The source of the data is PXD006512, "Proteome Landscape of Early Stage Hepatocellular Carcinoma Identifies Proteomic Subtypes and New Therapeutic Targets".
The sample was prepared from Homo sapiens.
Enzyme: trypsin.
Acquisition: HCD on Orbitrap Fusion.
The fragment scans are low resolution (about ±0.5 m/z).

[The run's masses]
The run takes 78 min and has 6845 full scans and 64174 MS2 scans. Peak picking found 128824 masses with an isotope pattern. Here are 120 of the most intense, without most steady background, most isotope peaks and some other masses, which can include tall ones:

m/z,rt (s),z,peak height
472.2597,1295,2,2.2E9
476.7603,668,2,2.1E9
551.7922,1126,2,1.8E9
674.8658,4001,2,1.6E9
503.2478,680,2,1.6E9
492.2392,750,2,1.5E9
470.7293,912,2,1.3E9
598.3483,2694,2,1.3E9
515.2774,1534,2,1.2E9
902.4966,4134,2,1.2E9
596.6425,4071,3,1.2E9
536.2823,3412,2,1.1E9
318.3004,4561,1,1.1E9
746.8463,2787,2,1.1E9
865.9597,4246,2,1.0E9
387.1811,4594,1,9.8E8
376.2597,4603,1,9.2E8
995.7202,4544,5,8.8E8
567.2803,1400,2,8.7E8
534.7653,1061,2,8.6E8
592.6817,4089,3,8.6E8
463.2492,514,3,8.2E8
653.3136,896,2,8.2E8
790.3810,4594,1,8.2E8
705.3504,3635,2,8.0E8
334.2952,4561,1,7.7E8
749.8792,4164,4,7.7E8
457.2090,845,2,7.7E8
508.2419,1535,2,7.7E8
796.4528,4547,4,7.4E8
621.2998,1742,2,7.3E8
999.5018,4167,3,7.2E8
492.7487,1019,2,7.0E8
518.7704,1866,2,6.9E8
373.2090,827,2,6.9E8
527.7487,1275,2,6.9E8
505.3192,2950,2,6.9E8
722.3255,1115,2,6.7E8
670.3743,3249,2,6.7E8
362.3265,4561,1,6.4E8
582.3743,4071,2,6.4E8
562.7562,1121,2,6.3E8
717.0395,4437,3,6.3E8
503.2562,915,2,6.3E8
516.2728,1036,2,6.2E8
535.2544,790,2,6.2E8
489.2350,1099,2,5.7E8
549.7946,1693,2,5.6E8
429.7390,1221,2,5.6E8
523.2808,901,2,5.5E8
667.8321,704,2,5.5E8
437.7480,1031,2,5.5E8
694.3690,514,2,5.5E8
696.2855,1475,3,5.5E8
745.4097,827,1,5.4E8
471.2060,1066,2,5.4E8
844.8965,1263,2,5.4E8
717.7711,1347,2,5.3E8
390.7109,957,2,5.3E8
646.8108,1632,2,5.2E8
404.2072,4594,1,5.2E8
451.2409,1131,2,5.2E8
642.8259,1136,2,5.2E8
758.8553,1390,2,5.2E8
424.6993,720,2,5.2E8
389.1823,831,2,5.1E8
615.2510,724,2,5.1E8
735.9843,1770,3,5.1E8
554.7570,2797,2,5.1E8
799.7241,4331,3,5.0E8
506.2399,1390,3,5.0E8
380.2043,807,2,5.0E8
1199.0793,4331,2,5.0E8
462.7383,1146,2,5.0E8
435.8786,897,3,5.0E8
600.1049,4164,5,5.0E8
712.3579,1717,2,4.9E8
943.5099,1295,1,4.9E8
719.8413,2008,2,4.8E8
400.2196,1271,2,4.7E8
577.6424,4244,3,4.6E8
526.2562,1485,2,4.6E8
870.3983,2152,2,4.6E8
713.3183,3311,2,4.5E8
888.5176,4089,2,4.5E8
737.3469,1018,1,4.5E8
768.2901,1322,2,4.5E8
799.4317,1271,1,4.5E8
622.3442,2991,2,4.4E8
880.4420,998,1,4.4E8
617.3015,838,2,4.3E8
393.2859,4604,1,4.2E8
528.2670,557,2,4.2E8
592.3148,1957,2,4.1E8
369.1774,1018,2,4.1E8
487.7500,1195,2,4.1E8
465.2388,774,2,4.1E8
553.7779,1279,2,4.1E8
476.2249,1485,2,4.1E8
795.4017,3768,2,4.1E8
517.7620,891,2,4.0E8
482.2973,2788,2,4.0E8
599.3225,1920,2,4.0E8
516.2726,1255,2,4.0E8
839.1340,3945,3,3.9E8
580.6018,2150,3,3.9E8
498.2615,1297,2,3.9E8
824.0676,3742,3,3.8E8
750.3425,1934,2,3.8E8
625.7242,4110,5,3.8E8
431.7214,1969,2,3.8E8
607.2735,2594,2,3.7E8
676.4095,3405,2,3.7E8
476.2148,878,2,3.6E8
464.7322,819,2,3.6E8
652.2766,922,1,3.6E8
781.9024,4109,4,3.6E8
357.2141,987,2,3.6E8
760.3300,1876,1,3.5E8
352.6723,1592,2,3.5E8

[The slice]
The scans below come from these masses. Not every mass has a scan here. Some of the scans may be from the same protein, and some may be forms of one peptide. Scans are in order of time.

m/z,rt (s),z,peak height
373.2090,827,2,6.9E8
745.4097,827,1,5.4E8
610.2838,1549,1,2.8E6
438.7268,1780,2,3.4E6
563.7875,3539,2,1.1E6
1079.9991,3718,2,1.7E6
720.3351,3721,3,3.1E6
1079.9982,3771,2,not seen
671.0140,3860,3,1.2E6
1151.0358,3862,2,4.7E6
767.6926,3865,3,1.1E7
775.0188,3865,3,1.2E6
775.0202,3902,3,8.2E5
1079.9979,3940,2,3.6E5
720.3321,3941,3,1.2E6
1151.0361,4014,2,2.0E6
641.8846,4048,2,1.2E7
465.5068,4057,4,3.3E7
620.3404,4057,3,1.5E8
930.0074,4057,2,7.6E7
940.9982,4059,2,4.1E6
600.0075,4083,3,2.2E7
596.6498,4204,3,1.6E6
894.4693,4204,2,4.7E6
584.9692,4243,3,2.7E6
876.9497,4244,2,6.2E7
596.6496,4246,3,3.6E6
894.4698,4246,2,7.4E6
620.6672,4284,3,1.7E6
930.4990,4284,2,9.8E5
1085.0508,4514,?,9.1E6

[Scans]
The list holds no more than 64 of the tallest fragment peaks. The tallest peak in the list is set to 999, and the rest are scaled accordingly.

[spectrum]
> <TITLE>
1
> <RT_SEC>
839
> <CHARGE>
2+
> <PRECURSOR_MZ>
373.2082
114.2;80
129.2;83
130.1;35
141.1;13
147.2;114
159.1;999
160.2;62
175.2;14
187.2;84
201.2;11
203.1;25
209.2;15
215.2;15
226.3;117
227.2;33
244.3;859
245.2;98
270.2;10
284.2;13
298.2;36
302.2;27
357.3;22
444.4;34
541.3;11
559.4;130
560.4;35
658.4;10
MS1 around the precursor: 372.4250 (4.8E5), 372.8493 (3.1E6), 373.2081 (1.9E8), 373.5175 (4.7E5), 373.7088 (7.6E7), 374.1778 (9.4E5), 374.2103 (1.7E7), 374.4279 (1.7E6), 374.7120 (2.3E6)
Peptide candidates:
* SVDSIPK (99%)
Labelled peaks:
a2	159.1
y2	244.3
y5	559.4
y2-H2O	226.3
y1	147.2
b2	187.2
y1-H2O	129.2
y5 isotope	560.4
y4	444.4
b3	302.2
y3	357.3
b3-H2O	284.2
y5-H2O	541.3

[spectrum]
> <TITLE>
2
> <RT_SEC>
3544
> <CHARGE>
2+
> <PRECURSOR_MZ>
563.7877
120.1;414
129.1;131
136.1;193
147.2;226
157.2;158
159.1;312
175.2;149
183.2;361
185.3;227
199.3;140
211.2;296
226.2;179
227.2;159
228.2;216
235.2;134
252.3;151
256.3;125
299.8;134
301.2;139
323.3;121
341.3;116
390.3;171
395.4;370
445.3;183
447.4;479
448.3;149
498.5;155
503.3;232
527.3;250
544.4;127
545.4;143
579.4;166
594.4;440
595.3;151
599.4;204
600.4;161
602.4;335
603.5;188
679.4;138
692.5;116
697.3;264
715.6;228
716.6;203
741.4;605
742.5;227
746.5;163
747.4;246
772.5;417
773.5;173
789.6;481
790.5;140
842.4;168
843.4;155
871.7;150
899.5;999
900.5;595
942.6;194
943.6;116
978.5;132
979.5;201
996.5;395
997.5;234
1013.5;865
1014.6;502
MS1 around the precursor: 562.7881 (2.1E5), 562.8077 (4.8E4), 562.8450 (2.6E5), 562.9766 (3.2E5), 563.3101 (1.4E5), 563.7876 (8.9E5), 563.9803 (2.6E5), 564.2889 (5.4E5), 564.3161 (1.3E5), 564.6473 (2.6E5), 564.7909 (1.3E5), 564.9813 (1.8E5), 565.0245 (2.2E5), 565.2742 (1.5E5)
Peptide candidates:
* INGTFFGGWK (99%)
Labelled peaks:
y8	899.5
y9	1013.5
y6	741.4
y8 isotope	900.5
y9 isotope	1014.6
y4	447.4
y5	594.4
imm(F)	120.1
y9-NH3	996.5
imm(W)	159.1
b2-NH3	211.2
y9-NH3 isotope	997.5
y6 isotope	742.5
y1	147.2
b2	228.2
y3	390.3
y7	842.4
y5 isotope	595.3
y4 isotope	448.3
y1-H2O	129.1

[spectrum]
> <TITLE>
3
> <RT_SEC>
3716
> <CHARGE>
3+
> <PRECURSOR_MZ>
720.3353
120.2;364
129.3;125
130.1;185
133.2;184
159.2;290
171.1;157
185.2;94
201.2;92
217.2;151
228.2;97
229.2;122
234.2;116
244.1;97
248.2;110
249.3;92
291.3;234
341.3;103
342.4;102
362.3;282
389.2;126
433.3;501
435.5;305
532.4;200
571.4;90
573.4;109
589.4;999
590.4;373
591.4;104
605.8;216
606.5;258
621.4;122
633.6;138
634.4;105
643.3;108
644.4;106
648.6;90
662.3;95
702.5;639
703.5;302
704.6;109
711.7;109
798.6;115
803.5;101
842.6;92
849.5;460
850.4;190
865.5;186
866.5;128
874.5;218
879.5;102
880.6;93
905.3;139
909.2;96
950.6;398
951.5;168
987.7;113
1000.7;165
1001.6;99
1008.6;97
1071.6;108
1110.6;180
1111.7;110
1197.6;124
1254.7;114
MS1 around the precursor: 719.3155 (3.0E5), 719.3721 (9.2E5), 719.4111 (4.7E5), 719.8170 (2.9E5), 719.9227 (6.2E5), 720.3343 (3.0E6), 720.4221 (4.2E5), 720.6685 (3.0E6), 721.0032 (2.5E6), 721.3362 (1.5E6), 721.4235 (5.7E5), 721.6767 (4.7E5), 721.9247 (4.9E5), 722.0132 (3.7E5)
Peptide candidates:
* LDC[Carbamidomethyl]TTAGWGSC[Carbamidomethyl]TFIGVAAGSK (99%)
Labelled peaks:
y7	589.4
y8	702.5
y5	433.3
y9	849.5
y10	950.6
y7 isotope	590.4
imm(F)	120.2
y8 isotope	703.5
imm(W)	159.2
y4	362.3
y3	291.3
y6	532.4
y9 isotope	850.4
y1-NH3	130.1
y11	1110.6
y10 isotope	951.5
y5 2+ or y2-NH3	217.2
b8	905.3
b3	389.2
y12	1197.6
b2	229.2
y2	234.2
y13	1254.7
y11 isotope	1111.7
b6	662.3
a2	201.2

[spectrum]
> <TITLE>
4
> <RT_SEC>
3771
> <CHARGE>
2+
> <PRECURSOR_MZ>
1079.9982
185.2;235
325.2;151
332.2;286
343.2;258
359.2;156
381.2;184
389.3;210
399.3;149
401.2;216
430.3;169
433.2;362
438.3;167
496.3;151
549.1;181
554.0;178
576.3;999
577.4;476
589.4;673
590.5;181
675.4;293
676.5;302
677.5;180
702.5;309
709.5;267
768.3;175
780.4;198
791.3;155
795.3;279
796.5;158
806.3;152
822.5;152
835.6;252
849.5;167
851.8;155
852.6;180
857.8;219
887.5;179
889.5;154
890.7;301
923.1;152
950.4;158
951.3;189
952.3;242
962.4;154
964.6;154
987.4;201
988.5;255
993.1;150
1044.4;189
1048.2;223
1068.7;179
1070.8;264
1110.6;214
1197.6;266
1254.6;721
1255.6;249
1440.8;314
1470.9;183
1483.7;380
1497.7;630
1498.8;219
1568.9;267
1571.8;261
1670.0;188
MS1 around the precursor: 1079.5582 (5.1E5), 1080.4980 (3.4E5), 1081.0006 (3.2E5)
Same neutral mass as scan 3, in a different charge state. Shared peaks include that scan's b3, y5, y7, y8, y9, y11, y12 and y13.
Peptide candidates:
* LDC[Carbamidomethyl]TTAGWGSC[Carbamidomethyl]TFIGVAAGSK (99%)
Labelled peaks:
y13	1254.6
y7	589.4
y15	1497.7
y5	433.2
y14	1440.8
y8	702.5
y16	1568.9
y12	1197.6
y17 2+	835.6
y13 isotope	1255.6
y15 isotope	1498.8
y11	1110.6
b3	389.3
y17	1670.0
y7 isotope	590.5
b8-H2O	887.5
y9	849.5
b9	962.4

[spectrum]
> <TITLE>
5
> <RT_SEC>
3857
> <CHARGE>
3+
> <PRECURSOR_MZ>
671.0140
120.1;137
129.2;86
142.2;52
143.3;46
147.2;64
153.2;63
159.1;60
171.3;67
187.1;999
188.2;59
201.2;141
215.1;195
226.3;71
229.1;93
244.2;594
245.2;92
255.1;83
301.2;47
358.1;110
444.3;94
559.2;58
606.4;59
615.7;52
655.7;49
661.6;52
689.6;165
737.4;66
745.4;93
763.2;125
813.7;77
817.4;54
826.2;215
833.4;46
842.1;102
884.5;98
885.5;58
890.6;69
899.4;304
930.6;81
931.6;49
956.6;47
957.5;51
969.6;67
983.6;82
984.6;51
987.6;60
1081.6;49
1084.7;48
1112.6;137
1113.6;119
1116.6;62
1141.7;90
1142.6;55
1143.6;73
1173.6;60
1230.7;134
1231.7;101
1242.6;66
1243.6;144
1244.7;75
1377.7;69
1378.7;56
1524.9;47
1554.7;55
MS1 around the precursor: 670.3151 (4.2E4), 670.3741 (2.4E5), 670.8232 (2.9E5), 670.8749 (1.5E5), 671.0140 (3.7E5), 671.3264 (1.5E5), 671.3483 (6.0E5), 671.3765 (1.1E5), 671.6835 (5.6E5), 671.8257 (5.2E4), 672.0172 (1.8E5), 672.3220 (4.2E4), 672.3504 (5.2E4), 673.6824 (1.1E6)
Relative to scan 1, the neutral mass is about 1265.62 Da heavier. Shared peaks include that scan's y1, y2 and y4.
Peptide candidates:
* TINGTFFGGWK[Carbamidomethyl]SVDSIPK (75%)
Labelled peaks:
a2	187.1
y2	244.2
y16 2+	899.4
b2	215.1
y12 2+	689.6
imm(F)	120.1
y11	1230.7
y13 2+	763.2
y15 2+	842.1
y11 isotope	1231.7
b16 2+	884.5
y4	444.3
y7	745.4
y1-H2O	129.2
y8	930.6
y14 2+	813.7
y12	1377.7
y1	147.2
y9	1116.6
imm(W)	159.1
y10	1173.6
y12 isotope	1378.7
y11 2+	615.7
y8 isotope	931.6
b10	1081.6
a3	301.2
y13	1524.9

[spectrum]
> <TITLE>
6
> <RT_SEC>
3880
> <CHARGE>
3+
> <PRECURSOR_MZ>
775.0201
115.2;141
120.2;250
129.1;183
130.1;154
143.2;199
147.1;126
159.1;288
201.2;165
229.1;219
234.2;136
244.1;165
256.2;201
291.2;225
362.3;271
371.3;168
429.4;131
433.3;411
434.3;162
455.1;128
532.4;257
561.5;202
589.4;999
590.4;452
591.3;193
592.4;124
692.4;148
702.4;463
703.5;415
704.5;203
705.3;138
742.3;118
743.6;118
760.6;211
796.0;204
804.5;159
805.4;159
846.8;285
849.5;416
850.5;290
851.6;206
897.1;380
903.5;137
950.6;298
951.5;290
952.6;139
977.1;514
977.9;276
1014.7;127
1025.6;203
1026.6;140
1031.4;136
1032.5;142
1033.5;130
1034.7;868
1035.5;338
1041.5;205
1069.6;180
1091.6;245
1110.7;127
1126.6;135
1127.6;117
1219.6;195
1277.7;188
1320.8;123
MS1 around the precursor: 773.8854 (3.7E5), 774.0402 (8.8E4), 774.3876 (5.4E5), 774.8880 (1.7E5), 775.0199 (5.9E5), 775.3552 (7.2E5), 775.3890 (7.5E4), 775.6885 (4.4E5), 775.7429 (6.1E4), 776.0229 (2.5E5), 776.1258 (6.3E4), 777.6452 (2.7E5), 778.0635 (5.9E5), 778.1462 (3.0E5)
Peptide candidates: no peptide assigned

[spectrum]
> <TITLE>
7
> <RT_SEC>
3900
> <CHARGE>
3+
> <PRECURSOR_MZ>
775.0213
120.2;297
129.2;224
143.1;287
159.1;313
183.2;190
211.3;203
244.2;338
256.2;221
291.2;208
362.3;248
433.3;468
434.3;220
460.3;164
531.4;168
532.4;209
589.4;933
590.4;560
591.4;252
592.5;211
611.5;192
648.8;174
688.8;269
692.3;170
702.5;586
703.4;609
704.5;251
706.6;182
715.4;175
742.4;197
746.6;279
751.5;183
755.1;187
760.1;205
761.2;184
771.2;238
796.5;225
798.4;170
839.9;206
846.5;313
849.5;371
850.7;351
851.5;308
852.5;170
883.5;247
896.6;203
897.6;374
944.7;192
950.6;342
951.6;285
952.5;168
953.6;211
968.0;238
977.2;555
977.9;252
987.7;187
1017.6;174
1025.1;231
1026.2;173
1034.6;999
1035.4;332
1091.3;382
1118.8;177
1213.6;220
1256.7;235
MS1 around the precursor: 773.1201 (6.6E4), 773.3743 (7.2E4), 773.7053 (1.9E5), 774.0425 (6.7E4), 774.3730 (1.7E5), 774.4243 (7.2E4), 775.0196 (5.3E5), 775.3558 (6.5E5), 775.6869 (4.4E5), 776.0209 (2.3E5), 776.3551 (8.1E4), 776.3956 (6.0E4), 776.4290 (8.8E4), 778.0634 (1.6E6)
Peptide candidates: no peptide assigned

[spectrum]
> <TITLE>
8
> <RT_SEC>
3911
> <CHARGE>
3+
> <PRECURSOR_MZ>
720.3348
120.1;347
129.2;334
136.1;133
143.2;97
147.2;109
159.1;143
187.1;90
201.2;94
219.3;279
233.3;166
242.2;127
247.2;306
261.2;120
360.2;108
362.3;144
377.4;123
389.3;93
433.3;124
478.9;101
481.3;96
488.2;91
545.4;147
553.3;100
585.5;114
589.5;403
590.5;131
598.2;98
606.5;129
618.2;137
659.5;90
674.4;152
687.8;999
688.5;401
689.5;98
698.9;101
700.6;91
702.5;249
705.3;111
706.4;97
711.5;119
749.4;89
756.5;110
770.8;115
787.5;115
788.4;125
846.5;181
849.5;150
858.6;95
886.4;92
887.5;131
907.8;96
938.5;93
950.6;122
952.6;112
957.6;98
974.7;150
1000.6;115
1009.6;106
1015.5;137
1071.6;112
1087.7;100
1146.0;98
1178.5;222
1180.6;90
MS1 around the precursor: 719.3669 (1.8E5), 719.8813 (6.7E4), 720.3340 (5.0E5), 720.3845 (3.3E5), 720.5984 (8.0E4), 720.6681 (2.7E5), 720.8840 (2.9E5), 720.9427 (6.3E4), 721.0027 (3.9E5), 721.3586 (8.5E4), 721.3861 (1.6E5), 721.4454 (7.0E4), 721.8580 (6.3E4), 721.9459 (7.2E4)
Same neutral mass as scan 4, at another charge, but 2 min later. Shared peaks include that scan's b3, y5, y7, y8 and y9.
Peptide candidates:
* LDC[Carbamidomethyl]TTAGWGSC[Carbamidomethyl]TFIGVAAGSK (90%)
Labelled peaks:
y7	589.5
imm(F)	120.1
y1-H2O	129.2
y8	702.5
y9	849.5
y4	362.3
imm(W)	159.1
b8-H2O	887.5
y7 isotope	590.5
y5	433.3
y10	950.6
y1	147.2
a2	201.2
b3	389.3
y15 2+	749.4

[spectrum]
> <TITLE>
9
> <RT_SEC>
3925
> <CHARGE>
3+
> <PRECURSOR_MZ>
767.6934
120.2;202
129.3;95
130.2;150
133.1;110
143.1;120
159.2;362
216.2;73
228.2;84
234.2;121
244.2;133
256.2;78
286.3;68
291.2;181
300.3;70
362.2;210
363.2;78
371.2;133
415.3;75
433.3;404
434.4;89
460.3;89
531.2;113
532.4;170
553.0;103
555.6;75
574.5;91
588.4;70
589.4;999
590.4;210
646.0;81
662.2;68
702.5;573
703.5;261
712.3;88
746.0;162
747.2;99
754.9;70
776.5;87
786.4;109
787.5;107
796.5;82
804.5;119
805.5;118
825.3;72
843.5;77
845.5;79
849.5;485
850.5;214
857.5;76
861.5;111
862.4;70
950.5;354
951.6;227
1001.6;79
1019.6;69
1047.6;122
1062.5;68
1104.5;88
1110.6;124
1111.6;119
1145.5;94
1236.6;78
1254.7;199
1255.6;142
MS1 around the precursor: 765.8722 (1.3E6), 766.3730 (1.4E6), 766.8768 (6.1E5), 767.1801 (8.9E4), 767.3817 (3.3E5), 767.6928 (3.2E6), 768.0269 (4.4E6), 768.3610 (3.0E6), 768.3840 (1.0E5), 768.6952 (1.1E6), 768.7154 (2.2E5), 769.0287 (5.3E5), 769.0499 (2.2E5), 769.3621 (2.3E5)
Against scan 3, the neutral mass is about 142.07 Da heavier. Shared peaks include that scan's y5, y6, y7, y8, y9, y10, y11 and y13. Moved by the same mass: scan 3's b2 to 371.2 (b4 here), b3 to 531.2 (b5 here), b6 to 804.5 (b8 here), b8 to 1047.6 (b10 here).
Peptide candidates:
* AALDC[Carbamidomethyl]TTAGWGSC[Carbamidomethyl]TFIGVAAGSK (99%)
Labelled peaks:
y7	589.4
y8	702.5
y9	849.5
y5	433.3
imm(W)	159.2
y10	950.5
y8 isotope	703.5
y10 isotope	951.6
y9 isotope	850.5
y7 isotope	590.4
y4	362.2
imm(F)	120.2
y13	1254.7
y3	291.2
y6	532.4
y1-NH3	130.2
y13 isotope	1255.6
b4	371.2
y11	1110.6
b10	1047.6
y2	234.2
b2	143.1
b8	804.5
b5	531.2
b9	861.5
b8-H2O	786.4
b11 2+	553.0
y5 isotope	434.4
b11	1104.5
a3	228.2
b3	256.2
y13-H2O	1236.6
b9-H2O	843.5
y5-H2O	415.3
y2-H2O	216.2
b9 isotope	862.4
a10	1019.6

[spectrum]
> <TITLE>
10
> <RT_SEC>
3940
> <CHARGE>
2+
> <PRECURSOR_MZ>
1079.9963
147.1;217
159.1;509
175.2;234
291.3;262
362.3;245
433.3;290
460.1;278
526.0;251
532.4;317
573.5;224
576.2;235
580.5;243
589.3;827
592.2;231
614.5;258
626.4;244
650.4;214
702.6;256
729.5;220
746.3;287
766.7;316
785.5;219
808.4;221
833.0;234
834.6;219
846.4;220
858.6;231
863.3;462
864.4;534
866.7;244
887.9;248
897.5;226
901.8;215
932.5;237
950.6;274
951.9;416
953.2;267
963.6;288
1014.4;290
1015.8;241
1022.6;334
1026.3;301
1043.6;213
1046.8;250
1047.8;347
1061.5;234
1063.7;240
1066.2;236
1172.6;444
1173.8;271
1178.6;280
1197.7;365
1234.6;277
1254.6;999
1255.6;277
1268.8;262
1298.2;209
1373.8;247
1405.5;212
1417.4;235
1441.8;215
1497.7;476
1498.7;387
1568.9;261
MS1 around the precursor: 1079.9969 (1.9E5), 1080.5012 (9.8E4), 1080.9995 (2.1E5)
The same precursor as scan 4, but 3 min later. The peaks in common include scan 4's y5, y7, y8, y12, y13, y15 and y16.
Peptide candidates:
* LDC[Carbamidomethyl]TTAGWGSC[Carbamidomethyl]TFIGVAAGSK (99%)
Labelled peaks:
y13	1254.6
y7	589.3
imm(W)	159.1
y15	1497.7
y15 isotope	1498.7
y12	1197.7
y6	532.4
y5	433.3
y13 isotope	1255.6
y10	950.6
y3	291.3
y16	1568.9
y8	702.6
y4	362.3
y10-H2O	932.5
y1	147.1

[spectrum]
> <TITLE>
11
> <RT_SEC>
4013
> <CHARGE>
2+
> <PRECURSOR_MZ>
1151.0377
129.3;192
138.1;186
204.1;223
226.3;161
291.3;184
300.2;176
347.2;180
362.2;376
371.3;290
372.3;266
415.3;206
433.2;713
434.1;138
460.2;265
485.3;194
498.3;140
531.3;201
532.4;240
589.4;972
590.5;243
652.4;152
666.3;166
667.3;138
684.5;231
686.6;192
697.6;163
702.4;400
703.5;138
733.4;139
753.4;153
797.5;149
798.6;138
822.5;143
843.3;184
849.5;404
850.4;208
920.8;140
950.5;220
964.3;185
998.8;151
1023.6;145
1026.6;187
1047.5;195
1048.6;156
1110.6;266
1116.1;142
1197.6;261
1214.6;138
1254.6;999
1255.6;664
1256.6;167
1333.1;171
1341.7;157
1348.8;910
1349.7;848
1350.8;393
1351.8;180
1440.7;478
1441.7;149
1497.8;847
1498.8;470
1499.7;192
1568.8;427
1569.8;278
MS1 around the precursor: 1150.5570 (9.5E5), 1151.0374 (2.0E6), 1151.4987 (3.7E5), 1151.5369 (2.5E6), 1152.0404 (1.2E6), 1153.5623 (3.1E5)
The same neutral mass as scan 9, in a different charge state. The peaks in common include scan 9's y5, y6, y7, y8, y9, y10, y11 and y13.
Peptide candidates:
* AALDC[Carbamidomethyl]TTAGWGSC[Carbamidomethyl]TFIGVAAGSK (99%)
Labelled peaks:
y13	1254.6
y7	589.4
y15	1497.8
y5	433.2
y13 isotope	1255.6
y14	1440.7
y15 isotope	1498.8
y16	1568.8
y9	849.5
y8	702.4
y4	362.2
b4	371.3
y16 isotope	1569.8
y11	1110.6
y12	1197.6
y7 isotope	590.5
y6	532.4
y8-H2O	684.5
y10	950.5
y9 isotope	850.4
y5-H2O	415.3
b5	531.3
b10	1047.5
b9-H2O	843.3
y3	291.3
b10 isotope	1048.6
y14 isotope	1441.7
y20 2+	1023.6
b7	733.4
y5 isotope	434.1
y8 isotope	703.5

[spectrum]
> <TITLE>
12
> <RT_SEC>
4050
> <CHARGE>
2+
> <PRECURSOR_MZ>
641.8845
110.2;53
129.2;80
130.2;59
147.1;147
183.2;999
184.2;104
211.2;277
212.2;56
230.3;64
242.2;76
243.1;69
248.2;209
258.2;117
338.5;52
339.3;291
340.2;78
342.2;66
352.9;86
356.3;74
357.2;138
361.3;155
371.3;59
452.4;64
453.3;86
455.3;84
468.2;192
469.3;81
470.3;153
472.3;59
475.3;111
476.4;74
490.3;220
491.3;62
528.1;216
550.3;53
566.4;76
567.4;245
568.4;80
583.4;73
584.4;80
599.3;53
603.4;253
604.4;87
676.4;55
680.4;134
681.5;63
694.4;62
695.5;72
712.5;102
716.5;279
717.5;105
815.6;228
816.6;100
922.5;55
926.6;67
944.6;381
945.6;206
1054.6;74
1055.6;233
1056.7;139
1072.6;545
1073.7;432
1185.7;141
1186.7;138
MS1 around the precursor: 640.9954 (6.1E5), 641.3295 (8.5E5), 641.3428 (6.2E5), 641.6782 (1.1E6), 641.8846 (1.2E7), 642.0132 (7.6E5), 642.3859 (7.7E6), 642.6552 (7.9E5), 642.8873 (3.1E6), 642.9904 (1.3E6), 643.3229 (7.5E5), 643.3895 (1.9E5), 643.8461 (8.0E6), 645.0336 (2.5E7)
Peptide candidates:
* PIQEVIIELTK (99%)
Labelled peaks:
a2	183.2
y9	1072.6
y9 isotope	1073.7
y8	944.6
b3	339.3
y6	716.5
b2	211.2
y5	603.4
b5	567.4
y9-NH3	1055.6
y7	815.6
y4	490.3
y2	248.2
y8 isotope	945.6
b4	468.2
y3	361.3
y1	147.1
y10	1185.7
y9-NH3 isotope	1056.7
b6	680.4
y6 isotope	717.5
y7 isotope	816.6
y5 isotope	604.4
b4 isotope	469.3
y1-H2O	129.2
b5 isotope	568.4
y10-H2O 2+	584.4
y9-H2O	1054.6
y8-H2O	926.6
y2-H2O	230.3
b6 isotope	681.5
y4 isotope	491.3
y4-H2O	472.3
b8	922.5
b5-NH3	550.3

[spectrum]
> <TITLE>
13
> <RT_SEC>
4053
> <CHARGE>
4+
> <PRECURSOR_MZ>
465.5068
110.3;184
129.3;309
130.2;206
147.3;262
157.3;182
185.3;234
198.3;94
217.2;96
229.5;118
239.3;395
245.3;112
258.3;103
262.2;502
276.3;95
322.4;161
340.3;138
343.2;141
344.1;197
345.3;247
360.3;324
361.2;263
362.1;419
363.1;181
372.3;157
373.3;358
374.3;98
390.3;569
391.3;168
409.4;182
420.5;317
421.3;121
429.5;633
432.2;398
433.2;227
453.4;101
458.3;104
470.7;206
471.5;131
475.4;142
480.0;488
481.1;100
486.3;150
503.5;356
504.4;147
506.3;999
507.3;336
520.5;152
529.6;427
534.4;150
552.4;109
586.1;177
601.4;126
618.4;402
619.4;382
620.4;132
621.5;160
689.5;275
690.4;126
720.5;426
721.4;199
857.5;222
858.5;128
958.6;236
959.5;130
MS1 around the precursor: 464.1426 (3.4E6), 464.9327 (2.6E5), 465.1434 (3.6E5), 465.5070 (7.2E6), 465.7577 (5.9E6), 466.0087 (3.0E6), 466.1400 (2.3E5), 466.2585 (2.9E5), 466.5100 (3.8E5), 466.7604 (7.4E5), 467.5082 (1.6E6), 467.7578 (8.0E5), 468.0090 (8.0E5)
Peptide candidates:
* KFNLDALVTHTLPFDK (99%)
Labelled peaks:
y4	506.3
y7 2+	429.5
b3	390.3
y2	262.2
y8 2+	480.0
y9 2+	529.6
y6	720.5
b5	618.4
y5	619.4
b3-NH3	373.3
b4	503.5
y4 isotope	507.3
y1-H2O	129.3
b6	689.5
y1	147.3
b6 2+	345.3
y8	958.6
y7	857.5
y6 isotope	721.4
imm(H)	110.3
y3	409.4
y10 2+	586.1
y11 2+	621.5
b3-H2O	372.3
b4-NH3	486.3
b4 isotope	504.4
a4	475.4
y5 isotope	620.4
y8 isotope	959.5
y7 isotope	858.5
b5-NH3 or y5-H2O	601.4
b6 isotope	690.4
b3-NH3 isotope	374.3
b2	276.3

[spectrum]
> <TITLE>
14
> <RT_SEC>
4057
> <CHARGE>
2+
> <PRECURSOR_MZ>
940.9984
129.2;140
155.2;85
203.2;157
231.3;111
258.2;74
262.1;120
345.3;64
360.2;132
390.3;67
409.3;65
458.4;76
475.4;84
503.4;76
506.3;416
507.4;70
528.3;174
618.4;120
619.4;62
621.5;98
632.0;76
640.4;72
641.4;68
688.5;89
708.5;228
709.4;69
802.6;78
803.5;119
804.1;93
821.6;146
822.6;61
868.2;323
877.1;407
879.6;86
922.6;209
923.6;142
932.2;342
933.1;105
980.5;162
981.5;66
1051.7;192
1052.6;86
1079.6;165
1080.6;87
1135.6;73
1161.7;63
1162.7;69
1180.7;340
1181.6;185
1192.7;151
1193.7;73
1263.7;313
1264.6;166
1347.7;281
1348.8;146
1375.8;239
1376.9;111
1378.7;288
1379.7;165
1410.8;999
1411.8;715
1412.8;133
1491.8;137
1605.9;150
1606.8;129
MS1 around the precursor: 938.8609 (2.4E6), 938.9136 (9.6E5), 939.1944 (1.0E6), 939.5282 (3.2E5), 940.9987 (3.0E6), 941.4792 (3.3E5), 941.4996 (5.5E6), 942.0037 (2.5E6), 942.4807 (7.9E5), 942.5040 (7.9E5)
Peptide candidates: not identified

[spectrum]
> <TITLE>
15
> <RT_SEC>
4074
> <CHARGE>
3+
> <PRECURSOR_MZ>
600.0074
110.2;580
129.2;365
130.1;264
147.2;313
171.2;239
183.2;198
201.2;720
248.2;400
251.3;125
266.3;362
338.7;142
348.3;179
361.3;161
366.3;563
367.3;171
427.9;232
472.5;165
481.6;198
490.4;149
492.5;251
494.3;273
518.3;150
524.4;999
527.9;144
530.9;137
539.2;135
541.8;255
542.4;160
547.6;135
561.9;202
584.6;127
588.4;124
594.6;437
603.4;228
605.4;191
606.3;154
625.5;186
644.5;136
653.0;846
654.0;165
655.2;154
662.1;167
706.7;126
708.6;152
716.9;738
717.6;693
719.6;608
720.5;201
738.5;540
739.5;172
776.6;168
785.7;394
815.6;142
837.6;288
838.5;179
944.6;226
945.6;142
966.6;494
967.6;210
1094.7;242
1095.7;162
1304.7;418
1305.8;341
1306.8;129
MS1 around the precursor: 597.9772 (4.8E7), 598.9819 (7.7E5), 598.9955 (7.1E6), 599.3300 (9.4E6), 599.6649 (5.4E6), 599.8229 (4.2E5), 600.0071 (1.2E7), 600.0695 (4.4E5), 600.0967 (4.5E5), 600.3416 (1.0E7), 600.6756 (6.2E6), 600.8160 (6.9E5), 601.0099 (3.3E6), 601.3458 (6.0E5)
Peptide candidates: no reliable match

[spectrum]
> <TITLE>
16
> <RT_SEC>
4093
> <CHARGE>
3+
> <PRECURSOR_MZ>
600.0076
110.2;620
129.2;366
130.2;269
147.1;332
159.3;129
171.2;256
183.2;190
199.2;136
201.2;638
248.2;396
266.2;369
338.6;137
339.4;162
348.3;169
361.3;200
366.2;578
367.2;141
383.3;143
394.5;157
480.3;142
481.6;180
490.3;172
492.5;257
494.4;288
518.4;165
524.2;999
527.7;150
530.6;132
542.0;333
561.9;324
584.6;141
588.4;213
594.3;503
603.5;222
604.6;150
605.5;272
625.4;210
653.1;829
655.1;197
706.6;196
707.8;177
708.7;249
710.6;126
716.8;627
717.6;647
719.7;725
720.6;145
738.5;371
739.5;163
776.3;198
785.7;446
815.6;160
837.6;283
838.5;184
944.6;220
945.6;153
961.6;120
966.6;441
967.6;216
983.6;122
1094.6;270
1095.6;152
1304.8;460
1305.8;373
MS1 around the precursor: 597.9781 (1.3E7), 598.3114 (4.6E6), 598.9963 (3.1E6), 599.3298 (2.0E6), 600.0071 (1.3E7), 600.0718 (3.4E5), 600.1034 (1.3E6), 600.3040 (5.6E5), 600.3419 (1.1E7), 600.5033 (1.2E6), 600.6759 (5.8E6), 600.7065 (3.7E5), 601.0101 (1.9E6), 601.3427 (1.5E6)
Peptide candidates: unassigned

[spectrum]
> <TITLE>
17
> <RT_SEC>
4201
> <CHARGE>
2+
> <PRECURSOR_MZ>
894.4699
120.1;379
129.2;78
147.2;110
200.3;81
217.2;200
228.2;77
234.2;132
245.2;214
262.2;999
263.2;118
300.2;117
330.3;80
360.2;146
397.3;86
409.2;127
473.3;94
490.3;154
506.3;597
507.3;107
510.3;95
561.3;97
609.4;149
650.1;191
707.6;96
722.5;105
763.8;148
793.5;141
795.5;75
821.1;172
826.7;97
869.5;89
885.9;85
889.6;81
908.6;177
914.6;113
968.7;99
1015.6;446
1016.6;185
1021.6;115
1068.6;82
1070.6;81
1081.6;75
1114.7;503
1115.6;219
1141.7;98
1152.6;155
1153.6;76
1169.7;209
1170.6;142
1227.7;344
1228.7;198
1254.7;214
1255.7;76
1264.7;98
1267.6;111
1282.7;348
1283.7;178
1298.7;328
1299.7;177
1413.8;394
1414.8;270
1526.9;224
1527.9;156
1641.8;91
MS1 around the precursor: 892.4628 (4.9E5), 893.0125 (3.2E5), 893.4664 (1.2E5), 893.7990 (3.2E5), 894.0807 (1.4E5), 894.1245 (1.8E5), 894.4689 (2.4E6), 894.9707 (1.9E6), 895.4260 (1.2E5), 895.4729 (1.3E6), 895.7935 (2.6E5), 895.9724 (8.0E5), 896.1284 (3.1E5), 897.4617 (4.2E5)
Compared with scan 13, this peptide measures about 71.07 Da lighter. The peaks in common include that scan's y1, y3 and y4.
Peptide candidates:
* FNLDALVTH[Carbamidomethyl]TLPFDK (75%)
Labelled peaks:
y2 or b2	262.2
y4	506.3
y9	1114.7
y8	1015.6
y12	1413.8
b11	1282.7
y10	1227.7
y11	1298.7
y12 isotope	1414.8
y13 or b13	1526.9
y9 isotope	1115.6
a11	1254.7
b2-NH3 or y2-NH3	245.2
b10	1169.7
y10 isotope	1228.7
y11 2+	650.1
y8 isotope	1016.6
b11 isotope	1283.7
y11 isotope	1299.7
y14 2+	821.1
b10-NH3	1152.6
b4	490.3
b10 isotope	1170.6
a2	234.2
y3	409.2
y7	914.6
y1	147.2
y4 isotope	507.3
a10	1141.7
b11-H2O	1264.7
b5	561.3
y12 2+	707.6
b4-NH3	473.3
b14	1641.8
b9	1068.6
y1-H2O	129.2
b10-NH3 isotope	1153.6

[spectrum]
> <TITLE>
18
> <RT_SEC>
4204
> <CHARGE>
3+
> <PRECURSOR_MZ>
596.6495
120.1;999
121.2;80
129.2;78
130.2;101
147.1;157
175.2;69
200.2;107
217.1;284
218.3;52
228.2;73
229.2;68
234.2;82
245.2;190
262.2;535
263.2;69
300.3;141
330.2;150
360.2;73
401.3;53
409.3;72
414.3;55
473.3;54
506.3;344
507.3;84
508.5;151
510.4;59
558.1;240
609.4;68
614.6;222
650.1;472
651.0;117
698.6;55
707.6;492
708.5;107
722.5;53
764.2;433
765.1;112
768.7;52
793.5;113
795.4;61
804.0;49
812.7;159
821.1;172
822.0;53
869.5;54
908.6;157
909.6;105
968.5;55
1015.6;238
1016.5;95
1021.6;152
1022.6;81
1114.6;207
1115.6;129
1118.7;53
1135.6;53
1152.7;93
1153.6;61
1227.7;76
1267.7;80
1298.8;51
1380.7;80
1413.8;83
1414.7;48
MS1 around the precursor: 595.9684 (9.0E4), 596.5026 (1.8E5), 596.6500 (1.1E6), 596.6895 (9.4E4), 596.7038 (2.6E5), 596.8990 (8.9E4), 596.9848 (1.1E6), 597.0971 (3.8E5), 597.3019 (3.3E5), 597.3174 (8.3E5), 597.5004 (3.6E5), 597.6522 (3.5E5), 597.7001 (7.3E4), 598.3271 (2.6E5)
Relative to scan 13, this peptide measures about 71.07 Da lighter. Shared peaks include that scan's y1, y3 and y4.
Peptide candidates:
* FNLDALVTH[Carbamidomethyl]TLPFDK (70%)
Labelled peaks:
imm(F)	120.1
y2 or b2	262.2
y12 2+	707.6
y11 2+	650.1
y13 2+ or b13 2+	764.2
y4	506.3
y9 2+	558.1
y8	1015.6
y10 2+	614.6
y9	1114.6
y2-NH3 or b2-NH3	245.2
y14 2+	821.1
y1	147.1
y8 2+	508.5
y9 isotope	1115.6
y1-NH3	130.2
y8 isotope	1016.5
y4 isotope	507.3
y12	1413.8
a2	234.2
y1-H2O	129.2
y10	1227.7
y3	409.3
y12-H2O 2+	698.6
b4-NH3	473.3
y11	1298.8
y12 isotope	1414.7

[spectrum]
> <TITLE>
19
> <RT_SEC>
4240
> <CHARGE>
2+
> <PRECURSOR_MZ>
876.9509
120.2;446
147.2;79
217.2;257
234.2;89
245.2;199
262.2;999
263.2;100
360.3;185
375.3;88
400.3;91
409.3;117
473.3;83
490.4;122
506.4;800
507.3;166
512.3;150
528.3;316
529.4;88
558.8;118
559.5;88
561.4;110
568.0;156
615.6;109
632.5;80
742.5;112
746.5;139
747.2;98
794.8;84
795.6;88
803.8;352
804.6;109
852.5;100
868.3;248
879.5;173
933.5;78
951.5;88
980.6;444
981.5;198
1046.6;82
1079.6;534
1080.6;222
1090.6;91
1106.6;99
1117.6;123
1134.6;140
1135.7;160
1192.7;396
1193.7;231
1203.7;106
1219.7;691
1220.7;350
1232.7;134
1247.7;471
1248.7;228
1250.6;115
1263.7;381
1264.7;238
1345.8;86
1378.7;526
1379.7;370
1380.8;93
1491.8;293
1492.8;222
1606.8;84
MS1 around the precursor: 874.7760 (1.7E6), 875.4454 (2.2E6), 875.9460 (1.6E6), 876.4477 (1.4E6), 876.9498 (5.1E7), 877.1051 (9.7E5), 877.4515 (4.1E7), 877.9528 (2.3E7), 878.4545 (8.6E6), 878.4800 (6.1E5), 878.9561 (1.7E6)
Peptide candidates: none found

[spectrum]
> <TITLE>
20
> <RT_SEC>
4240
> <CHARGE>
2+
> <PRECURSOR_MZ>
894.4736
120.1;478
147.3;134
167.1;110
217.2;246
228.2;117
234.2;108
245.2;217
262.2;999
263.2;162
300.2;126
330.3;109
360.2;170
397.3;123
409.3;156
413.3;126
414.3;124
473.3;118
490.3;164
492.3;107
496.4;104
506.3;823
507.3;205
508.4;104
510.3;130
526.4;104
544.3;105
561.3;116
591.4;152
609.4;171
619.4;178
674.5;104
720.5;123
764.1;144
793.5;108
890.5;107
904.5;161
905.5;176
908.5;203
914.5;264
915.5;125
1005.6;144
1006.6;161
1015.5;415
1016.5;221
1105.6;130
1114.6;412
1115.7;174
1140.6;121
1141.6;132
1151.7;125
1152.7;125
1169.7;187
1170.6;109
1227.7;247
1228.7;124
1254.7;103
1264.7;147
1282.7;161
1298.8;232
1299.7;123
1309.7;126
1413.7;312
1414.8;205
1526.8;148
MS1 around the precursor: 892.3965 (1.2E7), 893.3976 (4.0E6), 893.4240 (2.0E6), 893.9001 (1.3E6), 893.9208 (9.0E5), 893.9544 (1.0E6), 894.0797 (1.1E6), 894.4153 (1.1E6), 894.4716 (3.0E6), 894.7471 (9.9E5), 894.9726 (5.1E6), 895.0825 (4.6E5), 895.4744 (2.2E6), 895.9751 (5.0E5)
Against scan 13, the neutral mass is about 71.07 Da lighter. Shared peaks include that scan's y1, y3, y4, y5 and y6.
Peptide candidates:
* FNLDALVTH[Carbamidomethyl]TLPFDK (75%)
Labelled peaks:
y2 or b2	262.2
y4	506.3
y8	1015.5
y9	1114.6
y12	1413.7
y7	914.5
y10	1227.7
y11	1298.8
y8 isotope	1016.5
b2-NH3 or y2-NH3	245.2
y12 isotope	1414.8
y4 isotope	507.3
b10	1169.7
y5	619.4
y9 isotope	1115.7
b4	490.3
b11	1282.7
y3	409.3
y13 or b13	1526.8
b11-H2O	1264.7
y13 2+ or b13 2+	764.1
y1	147.3
a10	1141.6
y7 isotope	915.5
b10-NH3	1152.7
b10-H2O	1151.7
y10 isotope	1228.7
y6	720.5
y11 isotope	1299.7
b4-NH3	473.3
b5	561.3
b10 isotope	1170.6
a2	234.2
b5-NH3	544.3
b6	674.5

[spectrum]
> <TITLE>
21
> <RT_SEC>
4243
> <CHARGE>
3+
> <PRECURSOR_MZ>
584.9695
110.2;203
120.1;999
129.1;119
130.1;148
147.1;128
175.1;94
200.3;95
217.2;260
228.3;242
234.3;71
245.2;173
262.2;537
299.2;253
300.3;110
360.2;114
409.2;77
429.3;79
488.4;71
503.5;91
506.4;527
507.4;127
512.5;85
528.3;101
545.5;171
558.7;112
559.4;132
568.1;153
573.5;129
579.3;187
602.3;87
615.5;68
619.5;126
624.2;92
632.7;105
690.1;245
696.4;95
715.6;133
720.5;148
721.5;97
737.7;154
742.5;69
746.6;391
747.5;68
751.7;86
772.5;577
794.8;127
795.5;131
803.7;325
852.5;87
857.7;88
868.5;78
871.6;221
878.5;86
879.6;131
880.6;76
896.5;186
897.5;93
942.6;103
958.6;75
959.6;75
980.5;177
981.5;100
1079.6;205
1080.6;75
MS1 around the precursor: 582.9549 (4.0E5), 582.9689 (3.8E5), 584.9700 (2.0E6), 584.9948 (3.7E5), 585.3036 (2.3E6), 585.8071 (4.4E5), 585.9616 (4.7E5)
Against scan 13, the neutral mass is about 106.11 Da lighter. Recurring here: scan 13's y1, y3, y4, y5, y6, y7, y7 2+ and y8.
Peptide candidates:
* FNLDALVTHTLPFDK, carrying a sodium ion in place of a proton (+21.982 Da) at an undetermined site (90%)
Labelled peaks:
imm(F)	120.1
y2 or b2	262.2
y4	506.4
y13 2+ or b13 2+	746.6
y14 2+	803.7
y12 2+	690.1
imm(H)	110.2
precursor-H2O 3+	579.3
b8	896.5
b13-H2O 2+ or y13-H2O 2+	737.7
b10 2+	568.1
y1-NH3	130.1
y6	720.5
b7	795.5
y1	147.1
y4 isotope	507.4
y5	619.5
y1-H2O	129.1
b6	696.4
b8 isotope	897.5
y7	857.7
y7 2+	429.3
a8	868.5
y3	409.2
y8	958.6
y4-H2O	488.4
a2	234.3
b11-H2O 2+	615.5

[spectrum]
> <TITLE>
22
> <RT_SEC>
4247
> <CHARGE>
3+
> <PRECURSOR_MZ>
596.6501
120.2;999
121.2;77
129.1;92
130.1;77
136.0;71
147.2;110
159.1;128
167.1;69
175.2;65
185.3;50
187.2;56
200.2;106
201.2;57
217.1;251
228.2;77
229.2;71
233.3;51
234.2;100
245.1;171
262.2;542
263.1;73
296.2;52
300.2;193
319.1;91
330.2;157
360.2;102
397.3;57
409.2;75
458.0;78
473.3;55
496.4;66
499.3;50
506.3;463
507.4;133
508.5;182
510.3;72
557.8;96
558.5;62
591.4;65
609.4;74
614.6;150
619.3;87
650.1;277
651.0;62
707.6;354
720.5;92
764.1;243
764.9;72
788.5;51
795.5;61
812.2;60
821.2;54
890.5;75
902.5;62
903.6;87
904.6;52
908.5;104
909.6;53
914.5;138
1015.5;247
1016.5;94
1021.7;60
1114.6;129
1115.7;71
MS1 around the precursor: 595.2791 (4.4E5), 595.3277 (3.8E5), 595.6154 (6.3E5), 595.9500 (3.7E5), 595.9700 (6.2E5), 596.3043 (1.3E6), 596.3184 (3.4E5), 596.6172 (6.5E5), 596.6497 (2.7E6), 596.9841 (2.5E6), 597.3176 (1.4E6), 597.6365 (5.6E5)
Against scan 21, this peptide measures about 35.04 Da heavier. The peaks in common include scan 21's y1, y3, y4, y5 and y6. Shifted by that mass, divided by the ion's charge: scan 21's y12 2+ to 707.6, y14 2+ to 821.2.
Peptide candidates:
* FNLDALVTH[Carbamidomethyl]TLPFDK (90%)
Labelled peaks:
imm(F)	120.2
y2 or b2	262.2
y4	506.3
y12 2+	707.6
y11 2+	650.1
y8	1015.5
b13 2+ or y13 2+	764.1
y8 2+	508.5
b2-NH3 or y2-NH3	245.1
y10 2+	614.6
y7	914.5
y4 isotope	507.4
y9	1114.6
y1	147.2
a2	234.2
y9 2+	557.8
y8 isotope	1016.5
y6	720.5
y1-H2O	129.1
y5	619.3
y7 2+	458.0
y3	409.2
y9 isotope	1115.7
b4-NH3	473.3
y14 2+	821.2
y8-H2O 2+	499.3

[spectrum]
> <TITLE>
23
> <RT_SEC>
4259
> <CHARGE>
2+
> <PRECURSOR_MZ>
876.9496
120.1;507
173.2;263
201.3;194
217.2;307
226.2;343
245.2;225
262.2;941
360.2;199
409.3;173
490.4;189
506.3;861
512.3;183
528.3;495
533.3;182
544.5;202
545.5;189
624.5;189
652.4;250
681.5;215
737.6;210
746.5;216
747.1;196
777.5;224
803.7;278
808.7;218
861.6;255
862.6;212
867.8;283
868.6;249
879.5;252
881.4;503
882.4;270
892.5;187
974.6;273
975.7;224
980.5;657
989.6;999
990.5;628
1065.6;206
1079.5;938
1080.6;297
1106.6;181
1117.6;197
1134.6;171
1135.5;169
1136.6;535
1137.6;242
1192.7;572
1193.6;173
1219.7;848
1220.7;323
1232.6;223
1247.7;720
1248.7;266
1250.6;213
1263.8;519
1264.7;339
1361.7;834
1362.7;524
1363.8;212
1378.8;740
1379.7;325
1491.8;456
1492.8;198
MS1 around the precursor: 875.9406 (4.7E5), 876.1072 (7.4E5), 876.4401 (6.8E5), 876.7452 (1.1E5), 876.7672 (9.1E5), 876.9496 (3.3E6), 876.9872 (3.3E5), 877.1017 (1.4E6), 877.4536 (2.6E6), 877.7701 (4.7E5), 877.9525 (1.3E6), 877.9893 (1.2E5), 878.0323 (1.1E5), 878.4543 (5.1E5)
Peptide candidates: none found

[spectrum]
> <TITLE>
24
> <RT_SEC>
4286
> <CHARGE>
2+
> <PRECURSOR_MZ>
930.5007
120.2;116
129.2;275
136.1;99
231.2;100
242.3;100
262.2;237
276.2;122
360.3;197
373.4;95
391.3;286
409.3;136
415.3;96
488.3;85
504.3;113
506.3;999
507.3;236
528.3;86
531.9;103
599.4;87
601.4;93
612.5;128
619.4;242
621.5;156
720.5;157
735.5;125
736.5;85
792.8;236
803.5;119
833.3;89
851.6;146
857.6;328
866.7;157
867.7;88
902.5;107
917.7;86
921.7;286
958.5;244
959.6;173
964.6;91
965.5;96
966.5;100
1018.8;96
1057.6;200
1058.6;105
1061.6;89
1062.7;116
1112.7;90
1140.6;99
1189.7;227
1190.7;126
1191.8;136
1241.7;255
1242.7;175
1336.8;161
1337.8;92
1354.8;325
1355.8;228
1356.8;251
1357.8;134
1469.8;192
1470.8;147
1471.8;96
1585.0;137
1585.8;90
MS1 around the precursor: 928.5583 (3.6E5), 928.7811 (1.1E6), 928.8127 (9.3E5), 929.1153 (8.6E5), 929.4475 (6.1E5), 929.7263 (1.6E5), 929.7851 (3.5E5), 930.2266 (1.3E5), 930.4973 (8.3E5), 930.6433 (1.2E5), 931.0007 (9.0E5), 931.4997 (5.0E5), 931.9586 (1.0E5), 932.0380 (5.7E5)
Compared with scan 13, the neutral mass is about 0.99 Da heavier. The peaks in common include that scan's b2, y2, y3, y4, y6 and y8.
Peptide candidates:
* KFN[Deamidated]LDALVTHTLPFDK (99%)
Labelled peaks:
y4	506.3
y7 or b15 2+	857.6
b12	1354.8
b3	391.3
precursor-H2O 2+	921.7
y1-H2O	129.2
b11 or y11	1241.7
y12	1356.8
y8	958.5
y5 or b5	619.4
y2	262.2
y4 isotope	507.3
b12 isotope	1355.8
y9	1057.6
y13	1469.8
y8 isotope	959.6
b12-H2O	1336.8
y15 2+	866.7
y6	720.5
y11 2+ or b11 2+	621.5
y13 isotope	1470.8
y14	1585.0
y3	409.3
y12 isotope	1357.8
y13 2+	735.5
b2	276.2
b7	803.5
imm(F)	120.2
b4	504.3
b8	902.5
y9 isotope	1058.6
b10	1140.6
b5-H2O or y5-H2O	601.4
b12-H2O isotope	1337.8
a10	1112.7
y14 isotope	1585.8
y4-H2O	488.3

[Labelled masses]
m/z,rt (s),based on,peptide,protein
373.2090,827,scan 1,SVDSIPK,ADH4
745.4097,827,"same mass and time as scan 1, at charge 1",SVDSIPK,ADH4
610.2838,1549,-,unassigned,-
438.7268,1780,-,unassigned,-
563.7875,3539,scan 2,INGTFFGGWK,ADH4
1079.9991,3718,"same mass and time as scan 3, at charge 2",LDC[Carbamidomethyl]TTAGWGSC[Carbamidomethyl]TFIGVAAGSK,ADH4
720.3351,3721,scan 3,LDC[Carbamidomethyl]TTAGWGSC[Carbamidomethyl]TFIGVAAGSK,ADH4
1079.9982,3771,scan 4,LDC[Carbamidomethyl]TTAGWGSC[Carbamidomethyl]TFIGVAAGSK,ADH4
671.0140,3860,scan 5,TINGTFFGGWK[Carbamidomethyl]SVDSIPK (uncertain),"ADH4, if the peptide is right"
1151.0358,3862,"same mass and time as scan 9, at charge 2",AALDC[Carbamidomethyl]TTAGWGSC[Carbamidomethyl]TFIGVAAGSK,ADH4
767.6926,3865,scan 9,AALDC[Carbamidomethyl]TTAGWGSC[Carbamidomethyl]TFIGVAAGSK,ADH4
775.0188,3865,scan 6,unassigned,-
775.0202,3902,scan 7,unassigned,-
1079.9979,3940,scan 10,LDC[Carbamidomethyl]TTAGWGSC[Carbamidomethyl]TFIGVAAGSK,ADH4
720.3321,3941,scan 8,LDC[Carbamidomethyl]TTAGWGSC[Carbamidomethyl]TFIGVAAGSK,ADH4
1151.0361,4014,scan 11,AALDC[Carbamidomethyl]TTAGWGSC[Carbamidomethyl]TFIGVAAGSK,ADH4
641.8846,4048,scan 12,PIQEVIIELTK,ADH4
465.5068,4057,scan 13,KFNLDALVTHTLPFDK,ADH4
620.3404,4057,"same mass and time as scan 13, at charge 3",KFNLDALVTHTLPFDK,ADH4
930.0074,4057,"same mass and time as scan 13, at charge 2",KFNLDALVTHTLPFDK,ADH4
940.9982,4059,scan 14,unassigned,-
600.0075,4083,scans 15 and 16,unassigned,-
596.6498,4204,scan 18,FNLDALVTH[Carbamidomethyl]TLPFDK (uncertain),"ADH4, if the peptide is right"
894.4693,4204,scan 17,FNLDALVTH[Carbamidomethyl]TLPFDK (uncertain),"ADH4, if the peptide is right"
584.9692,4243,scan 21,FNLDALVTHTLPFDK with a sodium ion in place of a proton (+21.982 Da) (unlocalised),ADH4
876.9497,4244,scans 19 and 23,unassigned,-
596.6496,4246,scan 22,FNLDALVTH[Carbamidomethyl]TLPFDK,ADH4
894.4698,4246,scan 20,FNLDALVTH[Carbamidomethyl]TLPFDK (uncertain),"ADH4, if the peptide is right"
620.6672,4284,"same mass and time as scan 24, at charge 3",KFN[Deamidated]LDALVTHTLPFDK,ADH4
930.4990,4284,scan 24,KFN[Deamidated]LDALVTHTLPFDK,ADH4
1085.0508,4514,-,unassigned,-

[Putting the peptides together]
- Scans 1, 2, 3, 4, 8, 9, 10, 11, 12, 13, 21, 22 and 24: 7 peptides of All-trans-retinol dehydrogenase [NAD(+)] ADH4 (ADH4, P08319). These scans cover residues 255-265, 283-305, 320-336 and 345-360 of its 380 residues. Scans 5, 17, 18 and 20 may belong here too.